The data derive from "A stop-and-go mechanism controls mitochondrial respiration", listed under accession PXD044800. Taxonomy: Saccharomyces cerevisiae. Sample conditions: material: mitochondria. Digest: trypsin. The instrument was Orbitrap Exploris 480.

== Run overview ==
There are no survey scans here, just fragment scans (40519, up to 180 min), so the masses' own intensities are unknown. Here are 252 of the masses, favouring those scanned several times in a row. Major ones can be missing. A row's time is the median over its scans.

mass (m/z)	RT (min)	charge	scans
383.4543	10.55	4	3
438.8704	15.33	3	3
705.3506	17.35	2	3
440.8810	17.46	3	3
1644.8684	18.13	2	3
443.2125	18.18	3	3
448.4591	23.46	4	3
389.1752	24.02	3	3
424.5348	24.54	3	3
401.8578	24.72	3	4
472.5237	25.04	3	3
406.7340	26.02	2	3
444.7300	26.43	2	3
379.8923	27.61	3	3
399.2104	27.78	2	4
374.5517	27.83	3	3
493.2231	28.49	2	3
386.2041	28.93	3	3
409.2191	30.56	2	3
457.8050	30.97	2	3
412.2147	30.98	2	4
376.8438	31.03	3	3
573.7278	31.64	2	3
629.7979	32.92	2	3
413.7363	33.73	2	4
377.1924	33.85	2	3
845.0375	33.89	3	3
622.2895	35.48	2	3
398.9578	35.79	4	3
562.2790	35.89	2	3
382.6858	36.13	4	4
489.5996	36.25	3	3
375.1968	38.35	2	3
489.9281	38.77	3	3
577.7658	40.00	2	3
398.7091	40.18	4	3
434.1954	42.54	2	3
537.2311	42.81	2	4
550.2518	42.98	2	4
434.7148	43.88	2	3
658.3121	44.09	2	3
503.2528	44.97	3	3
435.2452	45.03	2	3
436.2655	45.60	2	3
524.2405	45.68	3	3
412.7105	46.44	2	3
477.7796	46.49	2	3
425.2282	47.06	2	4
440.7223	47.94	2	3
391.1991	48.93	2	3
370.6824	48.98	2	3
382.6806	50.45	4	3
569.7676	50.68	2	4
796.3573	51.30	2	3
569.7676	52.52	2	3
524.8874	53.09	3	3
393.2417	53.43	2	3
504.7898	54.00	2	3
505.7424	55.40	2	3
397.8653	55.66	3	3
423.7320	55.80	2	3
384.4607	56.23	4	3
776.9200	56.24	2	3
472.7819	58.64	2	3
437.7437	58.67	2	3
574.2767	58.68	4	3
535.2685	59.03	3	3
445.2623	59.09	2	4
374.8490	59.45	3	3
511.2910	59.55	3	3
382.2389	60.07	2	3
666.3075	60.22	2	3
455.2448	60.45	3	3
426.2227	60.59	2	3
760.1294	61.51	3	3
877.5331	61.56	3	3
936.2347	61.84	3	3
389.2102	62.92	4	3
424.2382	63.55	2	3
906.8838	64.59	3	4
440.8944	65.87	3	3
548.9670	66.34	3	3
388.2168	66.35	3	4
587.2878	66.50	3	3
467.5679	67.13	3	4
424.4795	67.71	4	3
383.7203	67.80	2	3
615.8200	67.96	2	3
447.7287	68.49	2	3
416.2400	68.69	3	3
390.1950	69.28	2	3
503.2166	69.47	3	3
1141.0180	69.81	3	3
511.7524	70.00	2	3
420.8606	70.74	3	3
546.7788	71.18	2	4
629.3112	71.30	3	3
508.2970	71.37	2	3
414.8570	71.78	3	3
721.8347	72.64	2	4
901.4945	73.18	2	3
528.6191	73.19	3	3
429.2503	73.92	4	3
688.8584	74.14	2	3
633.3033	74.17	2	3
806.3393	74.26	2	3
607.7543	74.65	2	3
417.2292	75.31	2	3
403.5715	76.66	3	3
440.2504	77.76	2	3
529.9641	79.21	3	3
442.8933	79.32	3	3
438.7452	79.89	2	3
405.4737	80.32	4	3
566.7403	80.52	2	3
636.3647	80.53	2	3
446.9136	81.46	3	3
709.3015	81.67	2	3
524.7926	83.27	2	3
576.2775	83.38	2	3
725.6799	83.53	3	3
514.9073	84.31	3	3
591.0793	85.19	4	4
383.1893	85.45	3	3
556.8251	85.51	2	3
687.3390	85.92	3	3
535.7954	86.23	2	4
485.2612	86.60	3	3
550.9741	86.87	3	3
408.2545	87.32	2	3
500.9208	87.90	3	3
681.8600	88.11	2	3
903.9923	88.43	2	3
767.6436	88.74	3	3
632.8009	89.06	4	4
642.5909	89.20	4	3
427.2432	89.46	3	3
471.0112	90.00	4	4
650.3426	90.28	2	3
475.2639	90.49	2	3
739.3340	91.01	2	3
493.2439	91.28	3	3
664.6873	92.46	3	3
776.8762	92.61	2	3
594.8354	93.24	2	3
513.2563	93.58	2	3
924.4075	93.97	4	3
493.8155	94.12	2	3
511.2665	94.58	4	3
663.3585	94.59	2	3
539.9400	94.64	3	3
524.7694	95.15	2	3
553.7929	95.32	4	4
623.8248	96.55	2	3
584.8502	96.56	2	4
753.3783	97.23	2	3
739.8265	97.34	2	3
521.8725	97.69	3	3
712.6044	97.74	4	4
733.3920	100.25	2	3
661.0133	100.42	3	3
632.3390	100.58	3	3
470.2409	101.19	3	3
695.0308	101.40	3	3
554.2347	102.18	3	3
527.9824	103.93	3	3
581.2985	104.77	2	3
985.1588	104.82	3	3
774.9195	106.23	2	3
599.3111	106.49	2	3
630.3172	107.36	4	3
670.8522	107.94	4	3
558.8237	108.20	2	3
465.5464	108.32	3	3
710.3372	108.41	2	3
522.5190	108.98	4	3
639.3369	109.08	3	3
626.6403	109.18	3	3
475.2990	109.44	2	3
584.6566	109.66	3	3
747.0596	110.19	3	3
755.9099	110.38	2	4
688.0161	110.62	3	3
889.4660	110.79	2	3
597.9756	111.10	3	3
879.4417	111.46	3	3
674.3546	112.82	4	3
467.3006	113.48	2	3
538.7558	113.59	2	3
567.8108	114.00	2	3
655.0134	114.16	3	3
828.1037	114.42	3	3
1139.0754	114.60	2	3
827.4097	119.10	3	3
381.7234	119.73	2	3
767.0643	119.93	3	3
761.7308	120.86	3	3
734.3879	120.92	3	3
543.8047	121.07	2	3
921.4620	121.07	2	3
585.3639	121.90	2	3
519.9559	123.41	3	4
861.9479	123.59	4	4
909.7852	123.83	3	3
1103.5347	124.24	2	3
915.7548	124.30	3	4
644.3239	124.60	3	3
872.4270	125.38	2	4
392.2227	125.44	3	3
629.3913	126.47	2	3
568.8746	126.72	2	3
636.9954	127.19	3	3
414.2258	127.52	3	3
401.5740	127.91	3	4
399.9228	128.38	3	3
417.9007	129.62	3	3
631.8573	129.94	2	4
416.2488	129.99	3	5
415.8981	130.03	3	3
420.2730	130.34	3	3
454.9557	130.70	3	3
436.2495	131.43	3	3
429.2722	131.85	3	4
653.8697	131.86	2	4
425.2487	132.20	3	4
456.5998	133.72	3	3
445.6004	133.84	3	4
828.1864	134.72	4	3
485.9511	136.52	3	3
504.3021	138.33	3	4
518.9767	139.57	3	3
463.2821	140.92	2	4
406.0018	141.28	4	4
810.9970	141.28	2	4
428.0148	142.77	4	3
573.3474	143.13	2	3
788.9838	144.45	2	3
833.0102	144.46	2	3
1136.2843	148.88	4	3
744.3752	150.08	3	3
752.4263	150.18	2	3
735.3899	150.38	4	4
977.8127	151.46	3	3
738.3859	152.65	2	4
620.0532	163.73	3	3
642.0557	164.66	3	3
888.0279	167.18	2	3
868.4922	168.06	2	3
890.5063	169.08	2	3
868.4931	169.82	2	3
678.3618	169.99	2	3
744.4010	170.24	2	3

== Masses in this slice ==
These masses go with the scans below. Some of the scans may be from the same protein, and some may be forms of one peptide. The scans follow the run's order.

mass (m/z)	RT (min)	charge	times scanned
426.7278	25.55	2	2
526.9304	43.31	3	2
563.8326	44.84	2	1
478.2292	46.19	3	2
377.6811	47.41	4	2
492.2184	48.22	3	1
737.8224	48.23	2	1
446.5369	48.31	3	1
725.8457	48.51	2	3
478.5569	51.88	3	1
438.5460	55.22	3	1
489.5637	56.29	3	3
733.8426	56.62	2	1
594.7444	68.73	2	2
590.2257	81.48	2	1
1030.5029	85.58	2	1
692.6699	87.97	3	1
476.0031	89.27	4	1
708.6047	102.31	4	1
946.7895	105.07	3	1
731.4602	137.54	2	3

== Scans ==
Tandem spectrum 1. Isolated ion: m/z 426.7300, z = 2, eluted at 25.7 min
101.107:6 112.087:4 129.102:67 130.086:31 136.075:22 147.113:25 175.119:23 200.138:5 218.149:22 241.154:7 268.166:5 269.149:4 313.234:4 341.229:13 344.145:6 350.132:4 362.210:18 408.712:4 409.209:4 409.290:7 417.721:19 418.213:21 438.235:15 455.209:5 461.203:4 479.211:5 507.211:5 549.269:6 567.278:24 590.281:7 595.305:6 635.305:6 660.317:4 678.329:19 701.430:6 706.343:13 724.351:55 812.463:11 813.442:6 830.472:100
Putative IDs: {"KETFEAK": "90%"}
Labelled peaks: 101.107 [a1]; 129.102 [y1-H2O]; 130.086 [y1-NH3]; 147.113 [y1]; 200.138 [y2-H2O]; 218.149 [y2]; 417.721 [precursor-H2O(2+)]; 418.213 [precursor-NH3(2+)]; 507.211 [int. ETFE]; 595.305 [y5]; 635.305 [b5]; 706.343 [b6]; 724.351 [y6]

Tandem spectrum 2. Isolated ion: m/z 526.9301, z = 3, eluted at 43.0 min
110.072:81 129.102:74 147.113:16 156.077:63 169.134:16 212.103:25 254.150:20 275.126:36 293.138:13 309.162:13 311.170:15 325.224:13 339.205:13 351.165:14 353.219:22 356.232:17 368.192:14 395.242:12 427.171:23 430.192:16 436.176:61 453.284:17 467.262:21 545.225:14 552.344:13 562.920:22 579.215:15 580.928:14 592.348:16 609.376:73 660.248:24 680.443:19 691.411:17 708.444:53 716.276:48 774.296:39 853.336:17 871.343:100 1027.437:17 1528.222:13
Putative IDs: {"KLNPVGVPNDDHHH": "99%"}
Labelled peaks: 110.072 [imm. H]; 156.077 [y1]; 212.103 [int. NP]; 254.150 [int. PVG]; 275.126 [y2-H2O]; 293.138 [y2]; 311.170 [int. NPV]; 339.205 [b3-NH3]; 353.219 [int. PVGV]; 356.232 [b3]; 368.192 [int. NPVG]; 427.171 [y7-H2O(2+)]; 430.192 [y3]; 436.176 [y7(2+)]; 453.284 [b4]; 545.225 [y4]; 552.344 [b5]; 579.215 [int. PNDDH]; 592.348 [b6-NH3]; 609.376 [b6]; 660.248 [y5]; 680.443 [a7]; 691.411 [b7-NH3]; 708.444 [b7]; 716.276 [int. PNDDHH]; 774.296 [y6]; 853.336 [y7-H2O]; 871.343 [y7]; 1027.437 [y9]

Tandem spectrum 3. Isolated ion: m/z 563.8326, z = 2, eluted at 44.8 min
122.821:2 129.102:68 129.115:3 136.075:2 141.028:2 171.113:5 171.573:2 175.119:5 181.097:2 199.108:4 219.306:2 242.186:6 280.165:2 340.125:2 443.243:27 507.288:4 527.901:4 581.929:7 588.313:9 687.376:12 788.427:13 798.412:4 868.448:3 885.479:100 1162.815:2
Putative IDs: {"LKPTVNEVAR": "99%"}
Labelled peaks: 129.115 [imm. R]; 171.113 [int. VA]; 175.119 [y1]; 181.097 [int. PT-H2O]; 199.108 [int. PT]; 242.186 [b2]; 443.243 [y8(2+)]; 507.288 [y9(2+)]; 588.313 [y5]; 687.376 [y6]; 788.427 [y7]; 868.448 [y8-NH3]; 885.479 [y8]

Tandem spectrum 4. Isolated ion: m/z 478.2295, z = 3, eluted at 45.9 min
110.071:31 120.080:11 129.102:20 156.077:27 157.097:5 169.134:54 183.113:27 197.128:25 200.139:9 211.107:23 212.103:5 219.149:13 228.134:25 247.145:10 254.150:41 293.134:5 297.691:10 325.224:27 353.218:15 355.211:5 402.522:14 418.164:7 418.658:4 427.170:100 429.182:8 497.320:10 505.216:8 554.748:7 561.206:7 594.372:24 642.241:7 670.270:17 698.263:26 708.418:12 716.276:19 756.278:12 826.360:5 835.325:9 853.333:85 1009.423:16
Putative IDs: {"LNPVGVPND[-18.0106]DHHH": "45%", "LNPVGVPNDD[-18.0106]HHH": "45%"}
Localization is not certain.
Labelled peaks (best match): 110.071 [imm. H]; 129.102 [int. VG-CO]; 156.077 [y1]; 157.097 [int. VG]; 169.134 [int. PV-CO]; 197.128 [int. PV]; 200.139 [a2]; 211.107 [b2-NH3]; 212.103 [int. NP]; 228.134 [b2]; 254.150 [int. PVG]; 293.134 [y2]; 353.218 [int. PVGV]; 402.522 [y11(3+)]; 418.164 [y7-H2O(2+)]; 418.658 [y7-NH3(2+)]; 427.170 [y7(2+)]; 505.216 [y9(2+)]; 554.748 [y10(2+)]; 561.206 [int. PND[-18.0106]DH]; 642.241 [y5]; 698.263 [int. PND[-18.0106]DHH]; 756.278 [y6]; 835.325 [y7-H2O]; 853.333 [y7]; 1009.423 [y9]

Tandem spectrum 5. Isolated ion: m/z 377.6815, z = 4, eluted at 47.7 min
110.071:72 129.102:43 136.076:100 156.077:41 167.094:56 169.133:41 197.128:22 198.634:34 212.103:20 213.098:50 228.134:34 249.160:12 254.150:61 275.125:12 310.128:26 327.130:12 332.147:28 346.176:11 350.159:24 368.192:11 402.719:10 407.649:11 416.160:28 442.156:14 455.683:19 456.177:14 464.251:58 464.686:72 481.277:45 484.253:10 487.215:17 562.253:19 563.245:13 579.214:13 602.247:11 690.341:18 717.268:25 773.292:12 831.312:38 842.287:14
Putative IDs: {"LNPVGVPNDDHHH[+57.0215]": "40%", "LNPVGVPNDDHH[+57.0215]H": "35%", "anything else": "25%"}
Localization is not certain.
Labelled peaks (best match): 110.071 [imm. H]; 169.133 [int. PV-CO]; 197.128 [int. PV]; 212.103 [int. NP]; 213.098 [y1]; 228.134 [b2]; 254.150 [int. PVG]; 275.125 [int. HH]; 310.128 [y7(3+)]; 327.130 [int. PND]; 332.147 [y2-H2O]; 350.159 [y2]; 368.192 [int. NPVG]; 407.649 [y6-NH3(2+)]; 416.160 [y6(2+)]; 442.156 [int. PNDD]; 455.683 [y7-H2O(2+)]; 456.177 [y7-NH3(2+)]; 464.251 [b5-NH3]; 464.686 [y7(2+)]; 481.277 [b5]; 487.215 [y3]; 579.214 [int. PNDDH]; 602.247 [y4]; 717.268 [y5]; 831.312 [y6]

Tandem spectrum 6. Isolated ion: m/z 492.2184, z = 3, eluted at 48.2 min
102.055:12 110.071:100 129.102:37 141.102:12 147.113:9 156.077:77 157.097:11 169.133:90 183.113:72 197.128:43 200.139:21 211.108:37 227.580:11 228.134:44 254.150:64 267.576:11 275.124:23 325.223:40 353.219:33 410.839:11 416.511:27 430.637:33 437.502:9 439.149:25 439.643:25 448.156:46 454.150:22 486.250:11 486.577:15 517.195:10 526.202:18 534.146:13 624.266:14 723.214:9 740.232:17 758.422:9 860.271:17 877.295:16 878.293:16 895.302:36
Putative IDs: no reliable match

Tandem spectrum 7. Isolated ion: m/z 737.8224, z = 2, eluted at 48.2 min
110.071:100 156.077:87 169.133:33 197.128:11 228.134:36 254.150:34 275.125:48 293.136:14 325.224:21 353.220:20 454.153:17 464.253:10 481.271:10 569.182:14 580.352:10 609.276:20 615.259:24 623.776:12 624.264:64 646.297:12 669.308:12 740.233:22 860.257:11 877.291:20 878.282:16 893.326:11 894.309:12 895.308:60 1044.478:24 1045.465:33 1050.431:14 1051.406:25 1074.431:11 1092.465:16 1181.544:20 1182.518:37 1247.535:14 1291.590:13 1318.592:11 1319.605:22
Putative IDs: {"LNPVGVPNDDHHH + an aluminium ion in place of three protons (+23.958 Da) (site open)": "90%"}
Labelled peaks: 110.071 [imm. H]; 156.077 [y1]; 169.133 [int. PV-CO]; 197.128 [int. PV]; 228.134 [b2]; 254.150 [int. PVG]; 275.125 [y2-H2O]; 293.136 [y2]; 353.220 [int. PVGV]; 464.253 [b5-NH3]; 481.271 [b5]; 569.182 [y4]; 580.352 [b6]; 615.259 [y11-H2O(2+)]; 624.264 [y11(2+)]; 740.233 [int. PNDD[+23.9581]HH]; 877.291 [y7-H2O]; 878.282 [y7-NH3]; 895.308 [y7]; 1045.465 [b10]; 1051.406 [y9]; 1182.518 [b11]; 1247.535 [y11]

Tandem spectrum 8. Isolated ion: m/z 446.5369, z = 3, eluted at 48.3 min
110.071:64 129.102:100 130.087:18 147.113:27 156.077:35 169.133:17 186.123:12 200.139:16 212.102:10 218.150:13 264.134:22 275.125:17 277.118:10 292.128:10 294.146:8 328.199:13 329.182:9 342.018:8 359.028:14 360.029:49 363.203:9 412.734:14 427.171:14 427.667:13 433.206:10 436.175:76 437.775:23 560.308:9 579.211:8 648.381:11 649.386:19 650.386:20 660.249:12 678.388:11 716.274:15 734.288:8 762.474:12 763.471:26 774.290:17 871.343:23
Against scan 2, this peptide measures about 241.18 Da lighter. The peaks in common include that scan's y1, y5, y6, y7 and y7(2+). Moved by the same mass: that scan's b4 to 212.102 (b2 here).
Putative IDs: {"NPVGVPNDDHHH": "90%"}
Labelled peaks: 110.071 [imm. H]; 156.077 [y1]; 212.102 [b2]; 275.125 [y2-H2O]; 294.146 [b3-NH3]; 427.171 [y7-H2O(2+)]; 436.175 [y7(2+)]; 660.249 [y5]; 716.274 [int. PNDDHH]; 774.290 [y6]; 871.343 [y7]

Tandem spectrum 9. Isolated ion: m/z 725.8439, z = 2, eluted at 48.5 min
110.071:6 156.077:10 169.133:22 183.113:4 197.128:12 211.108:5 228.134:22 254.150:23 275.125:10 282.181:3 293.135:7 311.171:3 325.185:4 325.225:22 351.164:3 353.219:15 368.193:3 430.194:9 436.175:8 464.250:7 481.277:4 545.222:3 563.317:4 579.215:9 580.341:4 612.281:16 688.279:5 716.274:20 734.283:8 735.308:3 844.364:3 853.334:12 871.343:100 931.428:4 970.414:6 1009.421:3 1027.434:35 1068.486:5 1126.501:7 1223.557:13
Compared with scan 7, this peptide measures about 23.96 Da lighter. The peaks in common include that scan's b2, b5, b6, y1 and y2. Moved by the same mass, divided by the ion's charge: scan 7's y4 to 545.222, y7 to 871.343, y9 to 1027.434, y11 to 1223.557, y11(2+) to 612.281.
Putative IDs: {"LNPVGVPNDDHHH": "99%"}
Labelled peaks: 110.071 [imm. H]; 156.077 [y1]; 169.133 [int. PV-CO]; 197.128 [int. PV]; 211.108 [b2-NH3]; 228.134 [b2]; 254.150 [int. PVG]; 275.125 [y2-H2O]; 293.135 [y2]; 311.171 [int. NPV]; 325.185 [b3]; 353.219 [int. PVGV]; 368.193 [int. NPVG]; 430.194 [y3]; 436.175 [y7(2+)]; 464.250 [b5-NH3]; 481.277 [b5]; 545.222 [y4]; 563.317 [b6-NH3]; 579.215 [int. PNDDH]; 580.341 [b6]; 612.281 [y11(2+)]; 716.274 [int. PNDDHH]; 853.334 [y7-H2O]; 871.343 [y7]; 970.414 [y8]; 1009.421 [y9-H2O]; 1027.434 [y9]; 1126.501 [y10]; 1223.557 [y11]

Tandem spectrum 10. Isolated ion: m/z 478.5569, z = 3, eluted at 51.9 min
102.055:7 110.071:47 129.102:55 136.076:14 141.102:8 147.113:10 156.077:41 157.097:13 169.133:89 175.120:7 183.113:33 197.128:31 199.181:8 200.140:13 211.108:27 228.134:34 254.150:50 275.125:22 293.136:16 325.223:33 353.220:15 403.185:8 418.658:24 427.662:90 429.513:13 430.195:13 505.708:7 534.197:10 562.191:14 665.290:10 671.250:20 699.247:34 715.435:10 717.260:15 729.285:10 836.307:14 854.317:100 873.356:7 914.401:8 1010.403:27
Relative to scan 9, the neutral mass is about 17.02 Da lighter. The peaks in common include scan 9's b2, y1, y2 and y3. Moved by the same mass, divided by the ion's charge: that scan's y7 to 854.317, y7(2+) to 427.662, y9 to 1010.403.
Putative IDs: {"LNPVGVPN[-17.0265]DDHHH": "70%", "anything else": "30%"}
Labelled peaks: 110.071 [imm. H]; 129.102 [int. VG-CO]; 156.077 [y1]; 157.097 [int. VG]; 169.133 [int. PV-CO]; 197.128 [int. PV]; 200.140 [a2]; 211.108 [b2-NH3]; 228.134 [b2]; 254.150 [int. PVG]; 275.125 [y2-H2O]; 293.136 [y2]; 353.220 [int. PVGV]; 418.658 [y7-H2O(2+)]; 427.662 [y7(2+)]; 430.195 [y3]; 505.708 [y9(2+)]; 562.191 [int. PN[-17.0265]DDH]; 699.247 [int. PN[-17.0265]DDHH]; 836.307 [y7-H2O]; 854.317 [y7]; 1010.403 [y9]

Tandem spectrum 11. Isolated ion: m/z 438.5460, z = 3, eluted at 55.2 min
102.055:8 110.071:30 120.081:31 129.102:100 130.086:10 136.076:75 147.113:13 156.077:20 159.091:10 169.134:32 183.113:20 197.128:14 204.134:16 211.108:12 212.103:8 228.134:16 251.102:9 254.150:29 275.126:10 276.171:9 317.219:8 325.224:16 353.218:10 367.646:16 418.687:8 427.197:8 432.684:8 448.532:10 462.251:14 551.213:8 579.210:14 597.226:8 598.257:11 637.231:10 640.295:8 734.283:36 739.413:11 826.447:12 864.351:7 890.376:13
Against scan 9, the neutral mass is about 137.06 Da lighter. Shared peaks include scan 9's b2 and y1. Moved by the same mass, divided by the ion's charge: scan 9's y7 to 734.283 (y6 here), y7(2+) to 367.646 (y6(2+) here), y9 to 890.376 (y8 here).
Putative IDs: {"LNPVGVPNDDHH": "90%"}
Labelled peaks: 110.071 [imm. H]; 156.077 [y1]; 211.108 [b2-NH3]; 228.134 [b2]; 254.150 [int. PVG]; 275.126 [y2-H2O]; 353.218 [int. PVGV]; 367.646 [y6(2+)]; 637.231 [y5]; 734.283 [y6]; 890.376 [y8]

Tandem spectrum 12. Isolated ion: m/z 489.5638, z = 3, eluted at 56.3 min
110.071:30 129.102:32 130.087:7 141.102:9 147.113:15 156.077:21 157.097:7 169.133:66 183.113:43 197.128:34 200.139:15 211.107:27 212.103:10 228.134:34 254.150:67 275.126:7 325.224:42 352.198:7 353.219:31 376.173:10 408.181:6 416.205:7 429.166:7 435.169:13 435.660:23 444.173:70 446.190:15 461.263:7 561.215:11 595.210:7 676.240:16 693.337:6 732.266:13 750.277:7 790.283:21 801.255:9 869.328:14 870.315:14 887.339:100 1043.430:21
Relative to scan 9, this peptide measures about 16.00 Da heavier. Shared peaks include that scan's b2 and y1. Moved by the same mass, divided by the ion's charge: that scan's y3 to 446.190, y4 to 561.215, y7 to 887.339, y7(2+) to 444.173, y9 to 1043.430.
Putative IDs: {"LNPVGVPNDDH[+15.9949]HH": "60%", "LNPVGVPNDDHH[+15.9949]H": "15%", "anything else": "25%"}
Localization is not certain.
Labelled peaks (best match): 110.071 [imm. H]; 129.102 [int. VG-CO]; 156.077 [y1]; 157.097 [int. VG]; 169.133 [int. PV-CO]; 197.128 [int. PV]; 200.139 [a2]; 211.107 [b2-NH3]; 212.103 [int. NP]; 228.134 [b2]; 254.150 [int. PVG]; 275.126 [y2-H2O]; 353.219 [int. PVGV]; 435.169 [y7-H2O(2+)]; 435.660 [y7-NH3(2+)]; 444.173 [y7(2+)]; 446.190 [y3]; 561.215 [y4]; 595.210 [int. PNDDH[+15.9949]]; 676.240 [y5]; 732.266 [int. PNDDH[+15.9949]H]; 790.283 [y6]; 869.328 [y7-H2O]; 870.315 [y7-NH3]; 887.339 [y7]; 1043.430 [y9]

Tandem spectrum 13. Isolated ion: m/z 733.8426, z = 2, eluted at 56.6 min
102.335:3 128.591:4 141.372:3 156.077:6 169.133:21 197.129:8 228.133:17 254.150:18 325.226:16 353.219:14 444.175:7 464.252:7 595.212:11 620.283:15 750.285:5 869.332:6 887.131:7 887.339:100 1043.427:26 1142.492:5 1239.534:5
Putative IDs: {"LNPVGVPNDDH[+15.9949]HH": "15%", "LNPVGVPNDDHH[+15.9949]H": "15%", "LNPVGVP[+15.9949]NDDHHH": "5%", "anything else": "65%"}
Localization is not certain.
Labelled peaks (best match): 156.077 [y1]; 169.133 [int. PV-CO]; 197.129 [int. PV]; 228.133 [b2]; 254.150 [int. PVG]; 353.219 [int. PVGV]; 444.175 [y7(2+)]; 464.252 [b5-NH3]; 595.212 [int. PNDDH[+15.9949]]; 620.283 [y11(2+)]; 869.332 [y7-H2O]; 887.339 [y7]; 1043.427 [y9]; 1142.492 [y10]; 1239.534 [y11]

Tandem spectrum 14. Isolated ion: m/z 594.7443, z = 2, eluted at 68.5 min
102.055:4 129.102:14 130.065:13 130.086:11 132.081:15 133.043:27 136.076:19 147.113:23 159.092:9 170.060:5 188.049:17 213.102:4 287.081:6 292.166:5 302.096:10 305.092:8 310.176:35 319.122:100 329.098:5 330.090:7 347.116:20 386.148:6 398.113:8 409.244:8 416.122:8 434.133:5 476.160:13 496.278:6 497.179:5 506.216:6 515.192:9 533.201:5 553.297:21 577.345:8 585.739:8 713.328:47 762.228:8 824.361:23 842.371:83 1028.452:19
Putative IDs: {"C[+57.0215]WEC[+57.0215]GSVYK": "99%"}
Labelled peaks: 102.055 [imm. E]; 129.102 [y1-H2O]; 130.086 [y1-NH3]; 133.043 [a1]; 136.076 [imm. Y]; 147.113 [y1]; 159.092 [imm. W]; 287.081 [int. C[+57.0215]GS-H2O]; 292.166 [y2-H2O]; 305.092 [int. C[+57.0215]GS]; 310.176 [y2]; 319.122 [a2]; 347.116 [b2]; 409.244 [y3]; 434.133 [int. EC[+57.0215]GS]; 476.160 [b3]; 496.278 [y4]; 506.216 [y8-NH3(2+)]; 553.297 [y5]; 585.739 [precursor-H2O(2+)]; 713.328 [y6]; 762.228 [b6-H2O]; 824.361 [y7-H2O]; 842.371 [y7]; 1028.452 [y8]

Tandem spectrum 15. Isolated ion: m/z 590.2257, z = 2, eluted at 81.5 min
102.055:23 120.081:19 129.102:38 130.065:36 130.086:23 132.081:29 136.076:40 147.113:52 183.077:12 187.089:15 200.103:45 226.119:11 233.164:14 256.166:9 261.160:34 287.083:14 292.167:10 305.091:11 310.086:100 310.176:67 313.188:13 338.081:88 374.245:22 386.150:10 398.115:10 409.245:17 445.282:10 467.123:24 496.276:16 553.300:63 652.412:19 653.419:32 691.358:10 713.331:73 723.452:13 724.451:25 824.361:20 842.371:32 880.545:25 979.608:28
Compared with scan 14, this peptide measures about 9.04 Da lighter. The peaks in common include scan 14's y1, y2, y3, y4, y5, y6 and y7. Moved by the same mass: that scan's b2 to 338.081, b3 to 467.123.
Putative IDs: {"C[+47.9847]WEC[+57.0215]GSVYK": "85%", "anything else": "15%"}
Labelled peaks: 102.055 [imm. E]; 129.102 [y1-H2O]; 130.086 [y1-NH3]; 136.076 [imm. Y]; 147.113 [y1]; 287.083 [int. C[+57.0215]GS-H2O]; 292.167 [y2-H2O]; 305.091 [int. C[+57.0215]GS]; 310.086 [a2]; 310.176 [y2]; 338.081 [b2]; 409.245 [y3]; 467.123 [b3]; 496.276 [y4]; 553.300 [y5]; 713.331 [y6]; 824.361 [y7-H2O]; 842.371 [y7]

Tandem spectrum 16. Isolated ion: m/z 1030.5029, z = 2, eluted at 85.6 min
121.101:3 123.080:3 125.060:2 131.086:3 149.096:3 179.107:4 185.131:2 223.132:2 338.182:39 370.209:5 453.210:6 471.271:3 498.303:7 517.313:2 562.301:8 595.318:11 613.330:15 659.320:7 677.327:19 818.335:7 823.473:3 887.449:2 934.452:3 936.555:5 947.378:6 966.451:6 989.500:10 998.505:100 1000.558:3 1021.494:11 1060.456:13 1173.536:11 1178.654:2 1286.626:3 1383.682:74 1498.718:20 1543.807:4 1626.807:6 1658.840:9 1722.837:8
Putative IDs: {"KGTM[+15.9949]KDPIIIESYDDYR": "99%"}
Labelled peaks: 338.182 [y2]; 370.209 [b4-CH4SO]; 453.210 [y3]; 498.303 [b5-CH4SO]; 562.301 [b5]; 613.330 [b11-NH3(2+)]; 659.320 [b6-H2O]; 677.327 [b6]; 818.335 [y6]; 823.473 [b8-CH4SO]; 887.449 [b8]; 934.452 [b16-H2O(2+)]; 936.555 [b9-CH4SO]; 947.378 [y7]; 966.451 [y16(2+)]; 998.505 [precursor-CH4SO(2+)]; 1000.558 [b9]; 1021.494 [precursor-H2O(2+)]; 1060.456 [y8]; 1173.536 [y9]; 1286.626 [y10]; 1383.682 [y11]; 1498.718 [y12]; 1543.807 [b14-CH4SO]; 1626.807 [y13]; 1722.837 [b15]

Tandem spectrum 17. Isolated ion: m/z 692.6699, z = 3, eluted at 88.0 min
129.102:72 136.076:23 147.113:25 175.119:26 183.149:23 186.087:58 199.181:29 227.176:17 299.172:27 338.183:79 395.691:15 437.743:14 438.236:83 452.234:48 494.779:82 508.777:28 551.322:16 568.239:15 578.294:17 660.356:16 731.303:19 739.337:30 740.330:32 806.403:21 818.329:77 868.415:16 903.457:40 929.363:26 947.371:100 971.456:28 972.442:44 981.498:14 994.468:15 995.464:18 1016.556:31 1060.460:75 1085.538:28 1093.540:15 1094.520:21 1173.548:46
Against scan 16, the neutral mass is about 16.00 Da heavier. Recurring here: scan 16's y2, y6, y7, y8 and y9. Moved by the same mass: that scan's b5 to 578.294, b8 to 903.457, b9 to 1016.556.
Putative IDs: {"KGTM[+31.9898]KDPIIIESYDDYR": "80%", "anything else": "20%"}
Labelled peaks: 136.076 [imm. Y]; 175.119 [y1]; 199.181 [int. II-CO]; 227.176 [int. II]; 338.183 [y2]; 395.691 [b7(2+)]; 452.234 [b8(2+)]; 508.777 [b9(2+)]; 568.239 [y4]; 578.294 [b5]; 731.303 [y5]; 818.329 [y6]; 903.457 [b8]; 929.363 [y7-H2O]; 947.371 [y7]; 1016.556 [b9]; 1060.460 [y8]; 1173.548 [y9]

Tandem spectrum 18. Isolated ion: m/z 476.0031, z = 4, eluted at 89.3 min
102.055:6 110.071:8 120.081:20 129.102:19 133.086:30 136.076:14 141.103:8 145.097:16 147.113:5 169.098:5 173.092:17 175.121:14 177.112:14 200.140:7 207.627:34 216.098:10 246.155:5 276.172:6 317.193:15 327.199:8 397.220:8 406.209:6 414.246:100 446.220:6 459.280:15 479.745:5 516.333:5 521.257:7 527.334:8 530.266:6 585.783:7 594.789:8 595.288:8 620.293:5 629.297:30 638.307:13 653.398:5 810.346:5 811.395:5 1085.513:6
Putative IDs: {"TAFKPHEFTESVLPAAR": "75%", "anything else": "25%"}
Labelled peaks: 102.055 [imm. E]; 110.071 [imm. H]; 120.081 [imm. F]; 141.103 [int. PA-CO]; 145.097 [a2]; 169.098 [int. PA]; 173.092 [b2]; 175.121 [y1]; 207.627 [y4(2+)]; 246.155 [y2]; 276.172 [int. FK]; 317.193 [y3]; 397.220 [y4-NH3]; 406.209 [b7(2+)]; 414.246 [y4]; 479.745 [b8(2+)]; 521.257 [b9-H2O(2+)]; 527.334 [y5]; 530.266 [b9(2+)]; 585.783 [b10-H2O(2+)]; 594.789 [b10(2+)]; 595.288 [b10(2+)+i]; 629.297 [b11-H2O(2+)]; 638.307 [b11(2+)]

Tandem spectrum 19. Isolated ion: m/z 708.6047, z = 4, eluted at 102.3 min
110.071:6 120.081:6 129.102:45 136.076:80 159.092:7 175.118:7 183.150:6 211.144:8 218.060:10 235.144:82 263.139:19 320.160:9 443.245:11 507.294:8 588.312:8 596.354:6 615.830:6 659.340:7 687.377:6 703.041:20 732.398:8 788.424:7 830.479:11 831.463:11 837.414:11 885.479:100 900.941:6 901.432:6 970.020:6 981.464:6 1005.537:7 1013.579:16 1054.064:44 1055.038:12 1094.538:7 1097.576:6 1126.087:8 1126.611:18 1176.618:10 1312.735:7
Compared with scan 3, the neutral mass is about 1704.74 Da heavier. The peaks in common include scan 3's y1, y5, y6, y7, y8, y8(2+) and y9(2+).
Putative IDs: {"YVGC[+57.0215]TGSPAGSHTIMWLKPTVNEVAR": "99%"}
Labelled peaks: 110.071 [imm. H]; 136.076 [imm. Y]; 159.092 [imm. W]; 175.118 [y1]; 218.060 [int. GC[+57.0215]]; 235.144 [a2]; 263.139 [b2]; 320.160 [b3]; 443.245 [y8(2+)]; 507.294 [y9(2+)]; 588.312 [y5]; 687.377 [y6]; 703.041 [y19(3+)]; 788.424 [y7]; 885.479 [y8]; 970.020 [y17(2+)]; 1005.537 [y18(2+)]; 1013.579 [y9]; 1054.064 [y19(2+)]; 1097.576 [y20(2+)]; 1126.087 [y21(2+)]; 1176.618 [y22(2+)]; 1312.735 [y11]

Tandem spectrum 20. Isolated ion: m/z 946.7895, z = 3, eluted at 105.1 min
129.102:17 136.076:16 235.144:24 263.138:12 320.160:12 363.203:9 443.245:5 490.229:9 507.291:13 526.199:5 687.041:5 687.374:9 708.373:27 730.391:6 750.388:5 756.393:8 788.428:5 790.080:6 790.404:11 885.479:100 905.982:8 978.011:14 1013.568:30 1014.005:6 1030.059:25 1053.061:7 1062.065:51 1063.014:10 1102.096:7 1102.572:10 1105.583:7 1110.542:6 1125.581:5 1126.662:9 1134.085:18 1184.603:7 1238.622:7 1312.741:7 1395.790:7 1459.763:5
Compared with scan 19, the neutral mass is about 6.96 Da heavier. The peaks in common include scan 19's b3, y6, y7, y8, y8(2+), y9, y9(2+) and y11.
Putative IDs: {"YVGC[+47.9847]TGSPAGSHTIM[+15.9949]WLKPTVNEVAR": "85%", "anything else": "15%"}
Labelled peaks: 136.076 [imm. Y]; 235.144 [a2]; 263.138 [b2]; 320.160 [b3]; 443.245 [y8(2+)]; 507.291 [y9(2+)]; 687.374 [y6]; 730.391 [y12(2+)]; 788.428 [y7]; 885.479 [y8]; 905.982 [y15(2+)]; 978.011 [y17(2+)]; 1013.568 [y9]; 1030.059 [y19-CH4SO(2+)]; 1053.061 [y19-H2O(2+)]; 1062.065 [y19(2+)]; 1105.583 [y20(2+)]; 1125.581 [y21-NH3(2+)]; 1126.662 [y10]; 1134.085 [y21(2+)]; 1184.603 [y22(2+)]; 1312.741 [y11]; 1459.763 [y12]

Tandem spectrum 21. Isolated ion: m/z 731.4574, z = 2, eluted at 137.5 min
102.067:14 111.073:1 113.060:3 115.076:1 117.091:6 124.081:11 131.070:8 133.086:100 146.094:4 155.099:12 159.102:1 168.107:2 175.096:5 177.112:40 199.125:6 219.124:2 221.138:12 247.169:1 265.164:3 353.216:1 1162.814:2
Putative IDs: unassigned

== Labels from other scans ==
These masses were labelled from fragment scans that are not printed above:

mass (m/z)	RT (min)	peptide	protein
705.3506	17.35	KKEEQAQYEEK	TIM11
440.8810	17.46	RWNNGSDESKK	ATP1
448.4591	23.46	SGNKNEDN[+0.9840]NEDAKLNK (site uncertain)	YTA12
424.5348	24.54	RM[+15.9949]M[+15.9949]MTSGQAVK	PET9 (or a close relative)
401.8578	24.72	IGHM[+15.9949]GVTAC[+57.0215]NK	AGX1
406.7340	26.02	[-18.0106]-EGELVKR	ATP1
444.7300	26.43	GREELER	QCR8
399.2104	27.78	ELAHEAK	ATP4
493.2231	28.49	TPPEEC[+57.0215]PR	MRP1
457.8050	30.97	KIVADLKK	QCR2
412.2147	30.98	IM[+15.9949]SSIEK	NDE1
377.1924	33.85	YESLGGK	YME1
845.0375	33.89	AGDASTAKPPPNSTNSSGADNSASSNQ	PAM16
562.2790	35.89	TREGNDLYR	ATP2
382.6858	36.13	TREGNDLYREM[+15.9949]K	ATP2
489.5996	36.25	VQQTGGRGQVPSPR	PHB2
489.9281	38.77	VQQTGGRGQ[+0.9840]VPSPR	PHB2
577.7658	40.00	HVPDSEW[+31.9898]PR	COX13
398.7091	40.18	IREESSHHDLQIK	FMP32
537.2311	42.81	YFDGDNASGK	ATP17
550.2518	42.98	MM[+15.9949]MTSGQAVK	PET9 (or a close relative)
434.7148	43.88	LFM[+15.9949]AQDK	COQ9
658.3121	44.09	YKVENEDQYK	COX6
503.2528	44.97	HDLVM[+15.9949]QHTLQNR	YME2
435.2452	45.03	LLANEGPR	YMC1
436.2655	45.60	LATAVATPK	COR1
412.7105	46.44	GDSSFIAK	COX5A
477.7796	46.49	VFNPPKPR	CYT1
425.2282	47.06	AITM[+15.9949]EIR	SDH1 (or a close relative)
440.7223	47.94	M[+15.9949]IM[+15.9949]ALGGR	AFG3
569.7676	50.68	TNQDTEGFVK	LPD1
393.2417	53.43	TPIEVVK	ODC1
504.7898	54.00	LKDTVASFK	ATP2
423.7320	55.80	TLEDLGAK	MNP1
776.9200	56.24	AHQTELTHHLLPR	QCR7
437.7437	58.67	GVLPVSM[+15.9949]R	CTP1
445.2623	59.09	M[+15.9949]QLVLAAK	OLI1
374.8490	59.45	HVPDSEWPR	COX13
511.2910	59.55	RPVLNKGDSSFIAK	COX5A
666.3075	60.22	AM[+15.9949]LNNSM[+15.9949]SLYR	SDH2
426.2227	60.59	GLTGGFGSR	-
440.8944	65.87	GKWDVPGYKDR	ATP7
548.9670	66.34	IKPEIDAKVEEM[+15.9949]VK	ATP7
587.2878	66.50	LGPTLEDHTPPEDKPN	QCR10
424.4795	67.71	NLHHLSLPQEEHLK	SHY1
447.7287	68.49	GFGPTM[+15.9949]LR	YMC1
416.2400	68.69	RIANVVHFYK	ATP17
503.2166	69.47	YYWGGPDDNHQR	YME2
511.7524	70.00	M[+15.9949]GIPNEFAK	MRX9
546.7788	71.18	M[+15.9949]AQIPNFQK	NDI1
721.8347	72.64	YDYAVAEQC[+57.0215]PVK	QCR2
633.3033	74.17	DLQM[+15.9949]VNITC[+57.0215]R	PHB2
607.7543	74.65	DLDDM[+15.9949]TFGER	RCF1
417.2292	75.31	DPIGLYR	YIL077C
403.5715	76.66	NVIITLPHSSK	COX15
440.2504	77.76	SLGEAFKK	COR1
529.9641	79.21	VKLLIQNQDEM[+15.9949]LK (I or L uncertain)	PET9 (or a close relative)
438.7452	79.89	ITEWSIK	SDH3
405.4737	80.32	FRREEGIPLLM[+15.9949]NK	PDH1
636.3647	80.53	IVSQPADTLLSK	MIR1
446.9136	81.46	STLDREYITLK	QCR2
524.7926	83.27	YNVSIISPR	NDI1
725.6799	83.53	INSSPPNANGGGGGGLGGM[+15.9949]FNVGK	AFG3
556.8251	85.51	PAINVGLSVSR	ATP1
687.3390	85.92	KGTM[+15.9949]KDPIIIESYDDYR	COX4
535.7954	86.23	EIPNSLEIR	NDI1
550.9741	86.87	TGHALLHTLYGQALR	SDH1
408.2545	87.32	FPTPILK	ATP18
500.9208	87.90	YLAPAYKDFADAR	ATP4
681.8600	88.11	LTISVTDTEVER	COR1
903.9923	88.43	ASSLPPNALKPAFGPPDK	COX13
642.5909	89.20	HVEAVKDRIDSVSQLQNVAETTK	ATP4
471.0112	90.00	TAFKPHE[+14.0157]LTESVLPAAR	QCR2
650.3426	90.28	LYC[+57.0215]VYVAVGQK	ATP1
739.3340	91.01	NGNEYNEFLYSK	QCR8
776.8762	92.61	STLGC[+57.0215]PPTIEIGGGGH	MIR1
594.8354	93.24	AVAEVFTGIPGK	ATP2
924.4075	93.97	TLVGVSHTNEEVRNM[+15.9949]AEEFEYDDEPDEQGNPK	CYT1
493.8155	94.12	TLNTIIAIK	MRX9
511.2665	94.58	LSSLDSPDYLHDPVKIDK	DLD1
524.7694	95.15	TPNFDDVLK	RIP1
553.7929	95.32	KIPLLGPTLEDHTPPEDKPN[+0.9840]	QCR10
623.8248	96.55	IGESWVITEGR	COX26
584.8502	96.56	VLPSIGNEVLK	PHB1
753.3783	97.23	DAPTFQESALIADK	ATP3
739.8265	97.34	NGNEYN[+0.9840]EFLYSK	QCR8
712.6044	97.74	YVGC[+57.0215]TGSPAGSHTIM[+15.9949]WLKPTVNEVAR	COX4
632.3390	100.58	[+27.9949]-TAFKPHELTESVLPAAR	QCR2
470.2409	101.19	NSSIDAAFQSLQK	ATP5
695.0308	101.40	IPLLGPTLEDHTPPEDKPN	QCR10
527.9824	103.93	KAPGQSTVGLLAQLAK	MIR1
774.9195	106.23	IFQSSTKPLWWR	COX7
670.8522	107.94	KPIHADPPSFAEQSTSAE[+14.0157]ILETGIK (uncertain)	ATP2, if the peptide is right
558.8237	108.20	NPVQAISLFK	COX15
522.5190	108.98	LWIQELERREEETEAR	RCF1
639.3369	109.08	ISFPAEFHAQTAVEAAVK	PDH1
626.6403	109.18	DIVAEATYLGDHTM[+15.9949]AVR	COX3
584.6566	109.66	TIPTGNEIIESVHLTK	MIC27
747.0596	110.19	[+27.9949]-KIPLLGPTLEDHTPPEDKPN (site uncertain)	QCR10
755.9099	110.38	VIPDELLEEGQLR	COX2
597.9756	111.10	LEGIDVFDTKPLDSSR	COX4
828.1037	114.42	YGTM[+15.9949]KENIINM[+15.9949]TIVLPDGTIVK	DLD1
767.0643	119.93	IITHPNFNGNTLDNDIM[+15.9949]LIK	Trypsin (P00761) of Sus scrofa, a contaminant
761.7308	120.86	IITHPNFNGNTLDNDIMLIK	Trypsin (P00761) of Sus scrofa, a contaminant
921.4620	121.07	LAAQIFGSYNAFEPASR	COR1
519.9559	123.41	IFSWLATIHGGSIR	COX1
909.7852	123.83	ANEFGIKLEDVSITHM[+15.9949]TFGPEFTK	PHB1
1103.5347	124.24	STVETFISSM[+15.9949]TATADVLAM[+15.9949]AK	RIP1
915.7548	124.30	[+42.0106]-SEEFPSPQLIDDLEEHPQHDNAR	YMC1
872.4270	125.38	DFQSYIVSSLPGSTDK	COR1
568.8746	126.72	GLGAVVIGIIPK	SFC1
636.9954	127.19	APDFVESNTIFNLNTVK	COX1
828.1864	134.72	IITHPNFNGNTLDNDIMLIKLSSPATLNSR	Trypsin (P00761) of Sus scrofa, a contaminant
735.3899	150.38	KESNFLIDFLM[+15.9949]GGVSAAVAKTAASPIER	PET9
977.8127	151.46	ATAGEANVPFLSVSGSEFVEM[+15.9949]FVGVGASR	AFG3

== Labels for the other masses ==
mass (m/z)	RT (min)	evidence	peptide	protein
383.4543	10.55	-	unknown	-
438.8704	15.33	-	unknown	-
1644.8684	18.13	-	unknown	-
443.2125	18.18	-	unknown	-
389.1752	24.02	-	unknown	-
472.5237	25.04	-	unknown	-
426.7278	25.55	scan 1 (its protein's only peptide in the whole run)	KETFEAK	ECM32 (rests on one peptide)
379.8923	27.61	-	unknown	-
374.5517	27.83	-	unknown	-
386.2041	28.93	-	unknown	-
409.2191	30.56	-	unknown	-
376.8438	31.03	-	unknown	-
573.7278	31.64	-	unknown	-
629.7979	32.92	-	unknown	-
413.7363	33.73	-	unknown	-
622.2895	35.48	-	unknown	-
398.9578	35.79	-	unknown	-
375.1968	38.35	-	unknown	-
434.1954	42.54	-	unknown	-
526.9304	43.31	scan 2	KLNPVGVPNDDHHH	COX4
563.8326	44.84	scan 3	LKPTVNEVAR	COX4
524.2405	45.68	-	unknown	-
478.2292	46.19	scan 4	LNPVGVPND[-18.0106]DHHH (site uncertain)	COX4
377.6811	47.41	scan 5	LNPVGVPNDDHHH[+57.0215] (only a guess)	COX4, if the peptide is right
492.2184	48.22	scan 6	unknown	-
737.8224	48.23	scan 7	LNPVGVPNDDHHH plus an aluminium ion in place of three protons (+23.958 Da), site not determined	COX4
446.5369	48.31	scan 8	NPVGVPNDDHHH	COX4
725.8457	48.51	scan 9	LNPVGVPNDDHHH	COX4
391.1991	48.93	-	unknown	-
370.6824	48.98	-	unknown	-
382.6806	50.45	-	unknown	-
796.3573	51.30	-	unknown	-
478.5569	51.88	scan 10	LNPVGVPN[-17.0265]DDHHH (uncertain)	COX4, if the peptide is right
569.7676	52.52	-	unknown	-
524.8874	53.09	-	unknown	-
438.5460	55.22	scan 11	LNPVGVPNDDHH	COX4
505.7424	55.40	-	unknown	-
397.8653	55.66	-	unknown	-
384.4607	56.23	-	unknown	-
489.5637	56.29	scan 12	LNPVGVPNDDH[+15.9949]HH (uncertain)	COX4, if the peptide is right
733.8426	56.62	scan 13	LNPVGVPNDDH[+15.9949]HH (only a guess)	COX4, if the peptide is right
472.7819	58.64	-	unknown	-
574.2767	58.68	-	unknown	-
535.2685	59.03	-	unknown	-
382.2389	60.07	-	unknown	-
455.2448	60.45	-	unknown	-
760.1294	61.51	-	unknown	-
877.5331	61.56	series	probably an ethoxylated polymer, in a series with steps of C2H4O	-
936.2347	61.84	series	probably an ethoxylated polymer, in a series with steps of C2H4O	-
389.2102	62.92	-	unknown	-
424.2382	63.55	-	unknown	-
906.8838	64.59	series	probably an ethoxylated polymer, in a series with steps of C2H4O	-
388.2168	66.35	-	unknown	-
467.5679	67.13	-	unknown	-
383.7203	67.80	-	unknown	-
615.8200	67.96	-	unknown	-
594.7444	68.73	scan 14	C[+57.0215]WEC[+57.0215]GSVYK	COX4
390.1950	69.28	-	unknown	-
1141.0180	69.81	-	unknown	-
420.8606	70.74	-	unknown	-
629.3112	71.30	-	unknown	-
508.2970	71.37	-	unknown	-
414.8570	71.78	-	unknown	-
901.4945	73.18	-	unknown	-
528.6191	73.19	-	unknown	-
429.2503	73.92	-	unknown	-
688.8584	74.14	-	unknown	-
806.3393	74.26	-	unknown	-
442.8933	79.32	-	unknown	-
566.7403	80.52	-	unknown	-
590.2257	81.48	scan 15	C[+47.9847]WEC[+57.0215]GSVYK	COX4
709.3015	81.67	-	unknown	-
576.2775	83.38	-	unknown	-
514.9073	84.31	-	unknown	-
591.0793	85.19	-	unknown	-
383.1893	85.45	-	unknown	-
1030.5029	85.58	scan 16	KGTM[+15.9949]KDPIIIESYDDYR	COX4
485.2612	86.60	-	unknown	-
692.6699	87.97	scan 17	KGTM[+31.9898]KDPIIIESYDDYR (uncertain)	COX4, if the peptide is right
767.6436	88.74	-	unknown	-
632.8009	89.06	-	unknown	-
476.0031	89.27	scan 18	TAFKPHEFTESVLPAAR (uncertain)	-
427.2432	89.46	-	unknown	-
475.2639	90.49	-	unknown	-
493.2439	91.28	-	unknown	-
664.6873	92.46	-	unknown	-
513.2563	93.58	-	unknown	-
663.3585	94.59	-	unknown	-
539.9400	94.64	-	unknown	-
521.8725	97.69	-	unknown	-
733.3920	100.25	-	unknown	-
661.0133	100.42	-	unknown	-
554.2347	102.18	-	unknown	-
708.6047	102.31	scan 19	YVGC[+57.0215]TGSPAGSHTIMWLKPTVNEVAR	COX4
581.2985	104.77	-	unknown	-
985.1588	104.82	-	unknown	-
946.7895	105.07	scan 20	YVGC[+47.9847]TGSPAGSHTIM[+15.9949]WLKPTVNEVAR	COX4
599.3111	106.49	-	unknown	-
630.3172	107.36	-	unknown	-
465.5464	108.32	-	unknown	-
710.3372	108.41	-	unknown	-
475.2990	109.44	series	probably an ethoxylated polymer, in a series with steps of C2H4O	-
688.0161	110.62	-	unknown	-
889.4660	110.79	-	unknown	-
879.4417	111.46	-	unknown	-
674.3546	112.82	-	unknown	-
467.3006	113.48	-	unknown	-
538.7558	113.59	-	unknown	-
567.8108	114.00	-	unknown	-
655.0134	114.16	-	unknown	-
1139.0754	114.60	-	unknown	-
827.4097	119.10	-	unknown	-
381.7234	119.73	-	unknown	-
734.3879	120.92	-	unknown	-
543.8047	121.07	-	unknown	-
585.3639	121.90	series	probably an ethoxylated polymer, in a series with steps of C2H4O	-
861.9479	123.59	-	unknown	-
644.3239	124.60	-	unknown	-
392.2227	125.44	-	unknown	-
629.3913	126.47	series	probably an ethoxylated polymer, in a series with steps of C2H4O	-
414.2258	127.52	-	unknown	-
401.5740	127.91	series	probably an ethoxylated polymer, in a series with steps of C2H4O	-
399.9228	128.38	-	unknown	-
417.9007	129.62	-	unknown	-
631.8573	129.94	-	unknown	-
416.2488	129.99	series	probably an ethoxylated polymer, in a series with steps of C2H4O	-
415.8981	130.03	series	probably an ethoxylated polymer, in a series with steps of C2H4O	-
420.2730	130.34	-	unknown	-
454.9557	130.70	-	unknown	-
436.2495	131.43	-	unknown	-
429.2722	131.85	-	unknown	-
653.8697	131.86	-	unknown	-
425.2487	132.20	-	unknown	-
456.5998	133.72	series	probably an ethoxylated polymer, in a series with steps of C2H4O	-
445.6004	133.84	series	probably an ethoxylated polymer, in a series with steps of C2H4O	-
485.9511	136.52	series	probably an ethoxylated polymer, in a series with steps of C2H4O	-
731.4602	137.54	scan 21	unknown	-
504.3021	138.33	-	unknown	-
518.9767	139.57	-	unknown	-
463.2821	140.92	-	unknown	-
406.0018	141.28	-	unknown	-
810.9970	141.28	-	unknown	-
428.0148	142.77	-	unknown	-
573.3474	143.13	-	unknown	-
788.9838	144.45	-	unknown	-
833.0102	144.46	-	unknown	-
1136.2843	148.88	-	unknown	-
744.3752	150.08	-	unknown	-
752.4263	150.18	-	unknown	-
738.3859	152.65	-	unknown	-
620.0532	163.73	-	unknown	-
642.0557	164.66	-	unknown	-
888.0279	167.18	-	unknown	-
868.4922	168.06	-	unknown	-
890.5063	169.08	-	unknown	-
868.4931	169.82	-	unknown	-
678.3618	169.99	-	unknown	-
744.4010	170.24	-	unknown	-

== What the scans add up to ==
- Scans 2, 3, 4, 7, 8, 9, 11, 14, 15, 16, 19 and 20: 8 peptides of Cytochrome c oxidase subunit 4, mitochondrial (COX4, P04037). These scans cover residues 91-155 of its 155 residues. Scans 5, 10, 12, 13 and 17 may belong here too.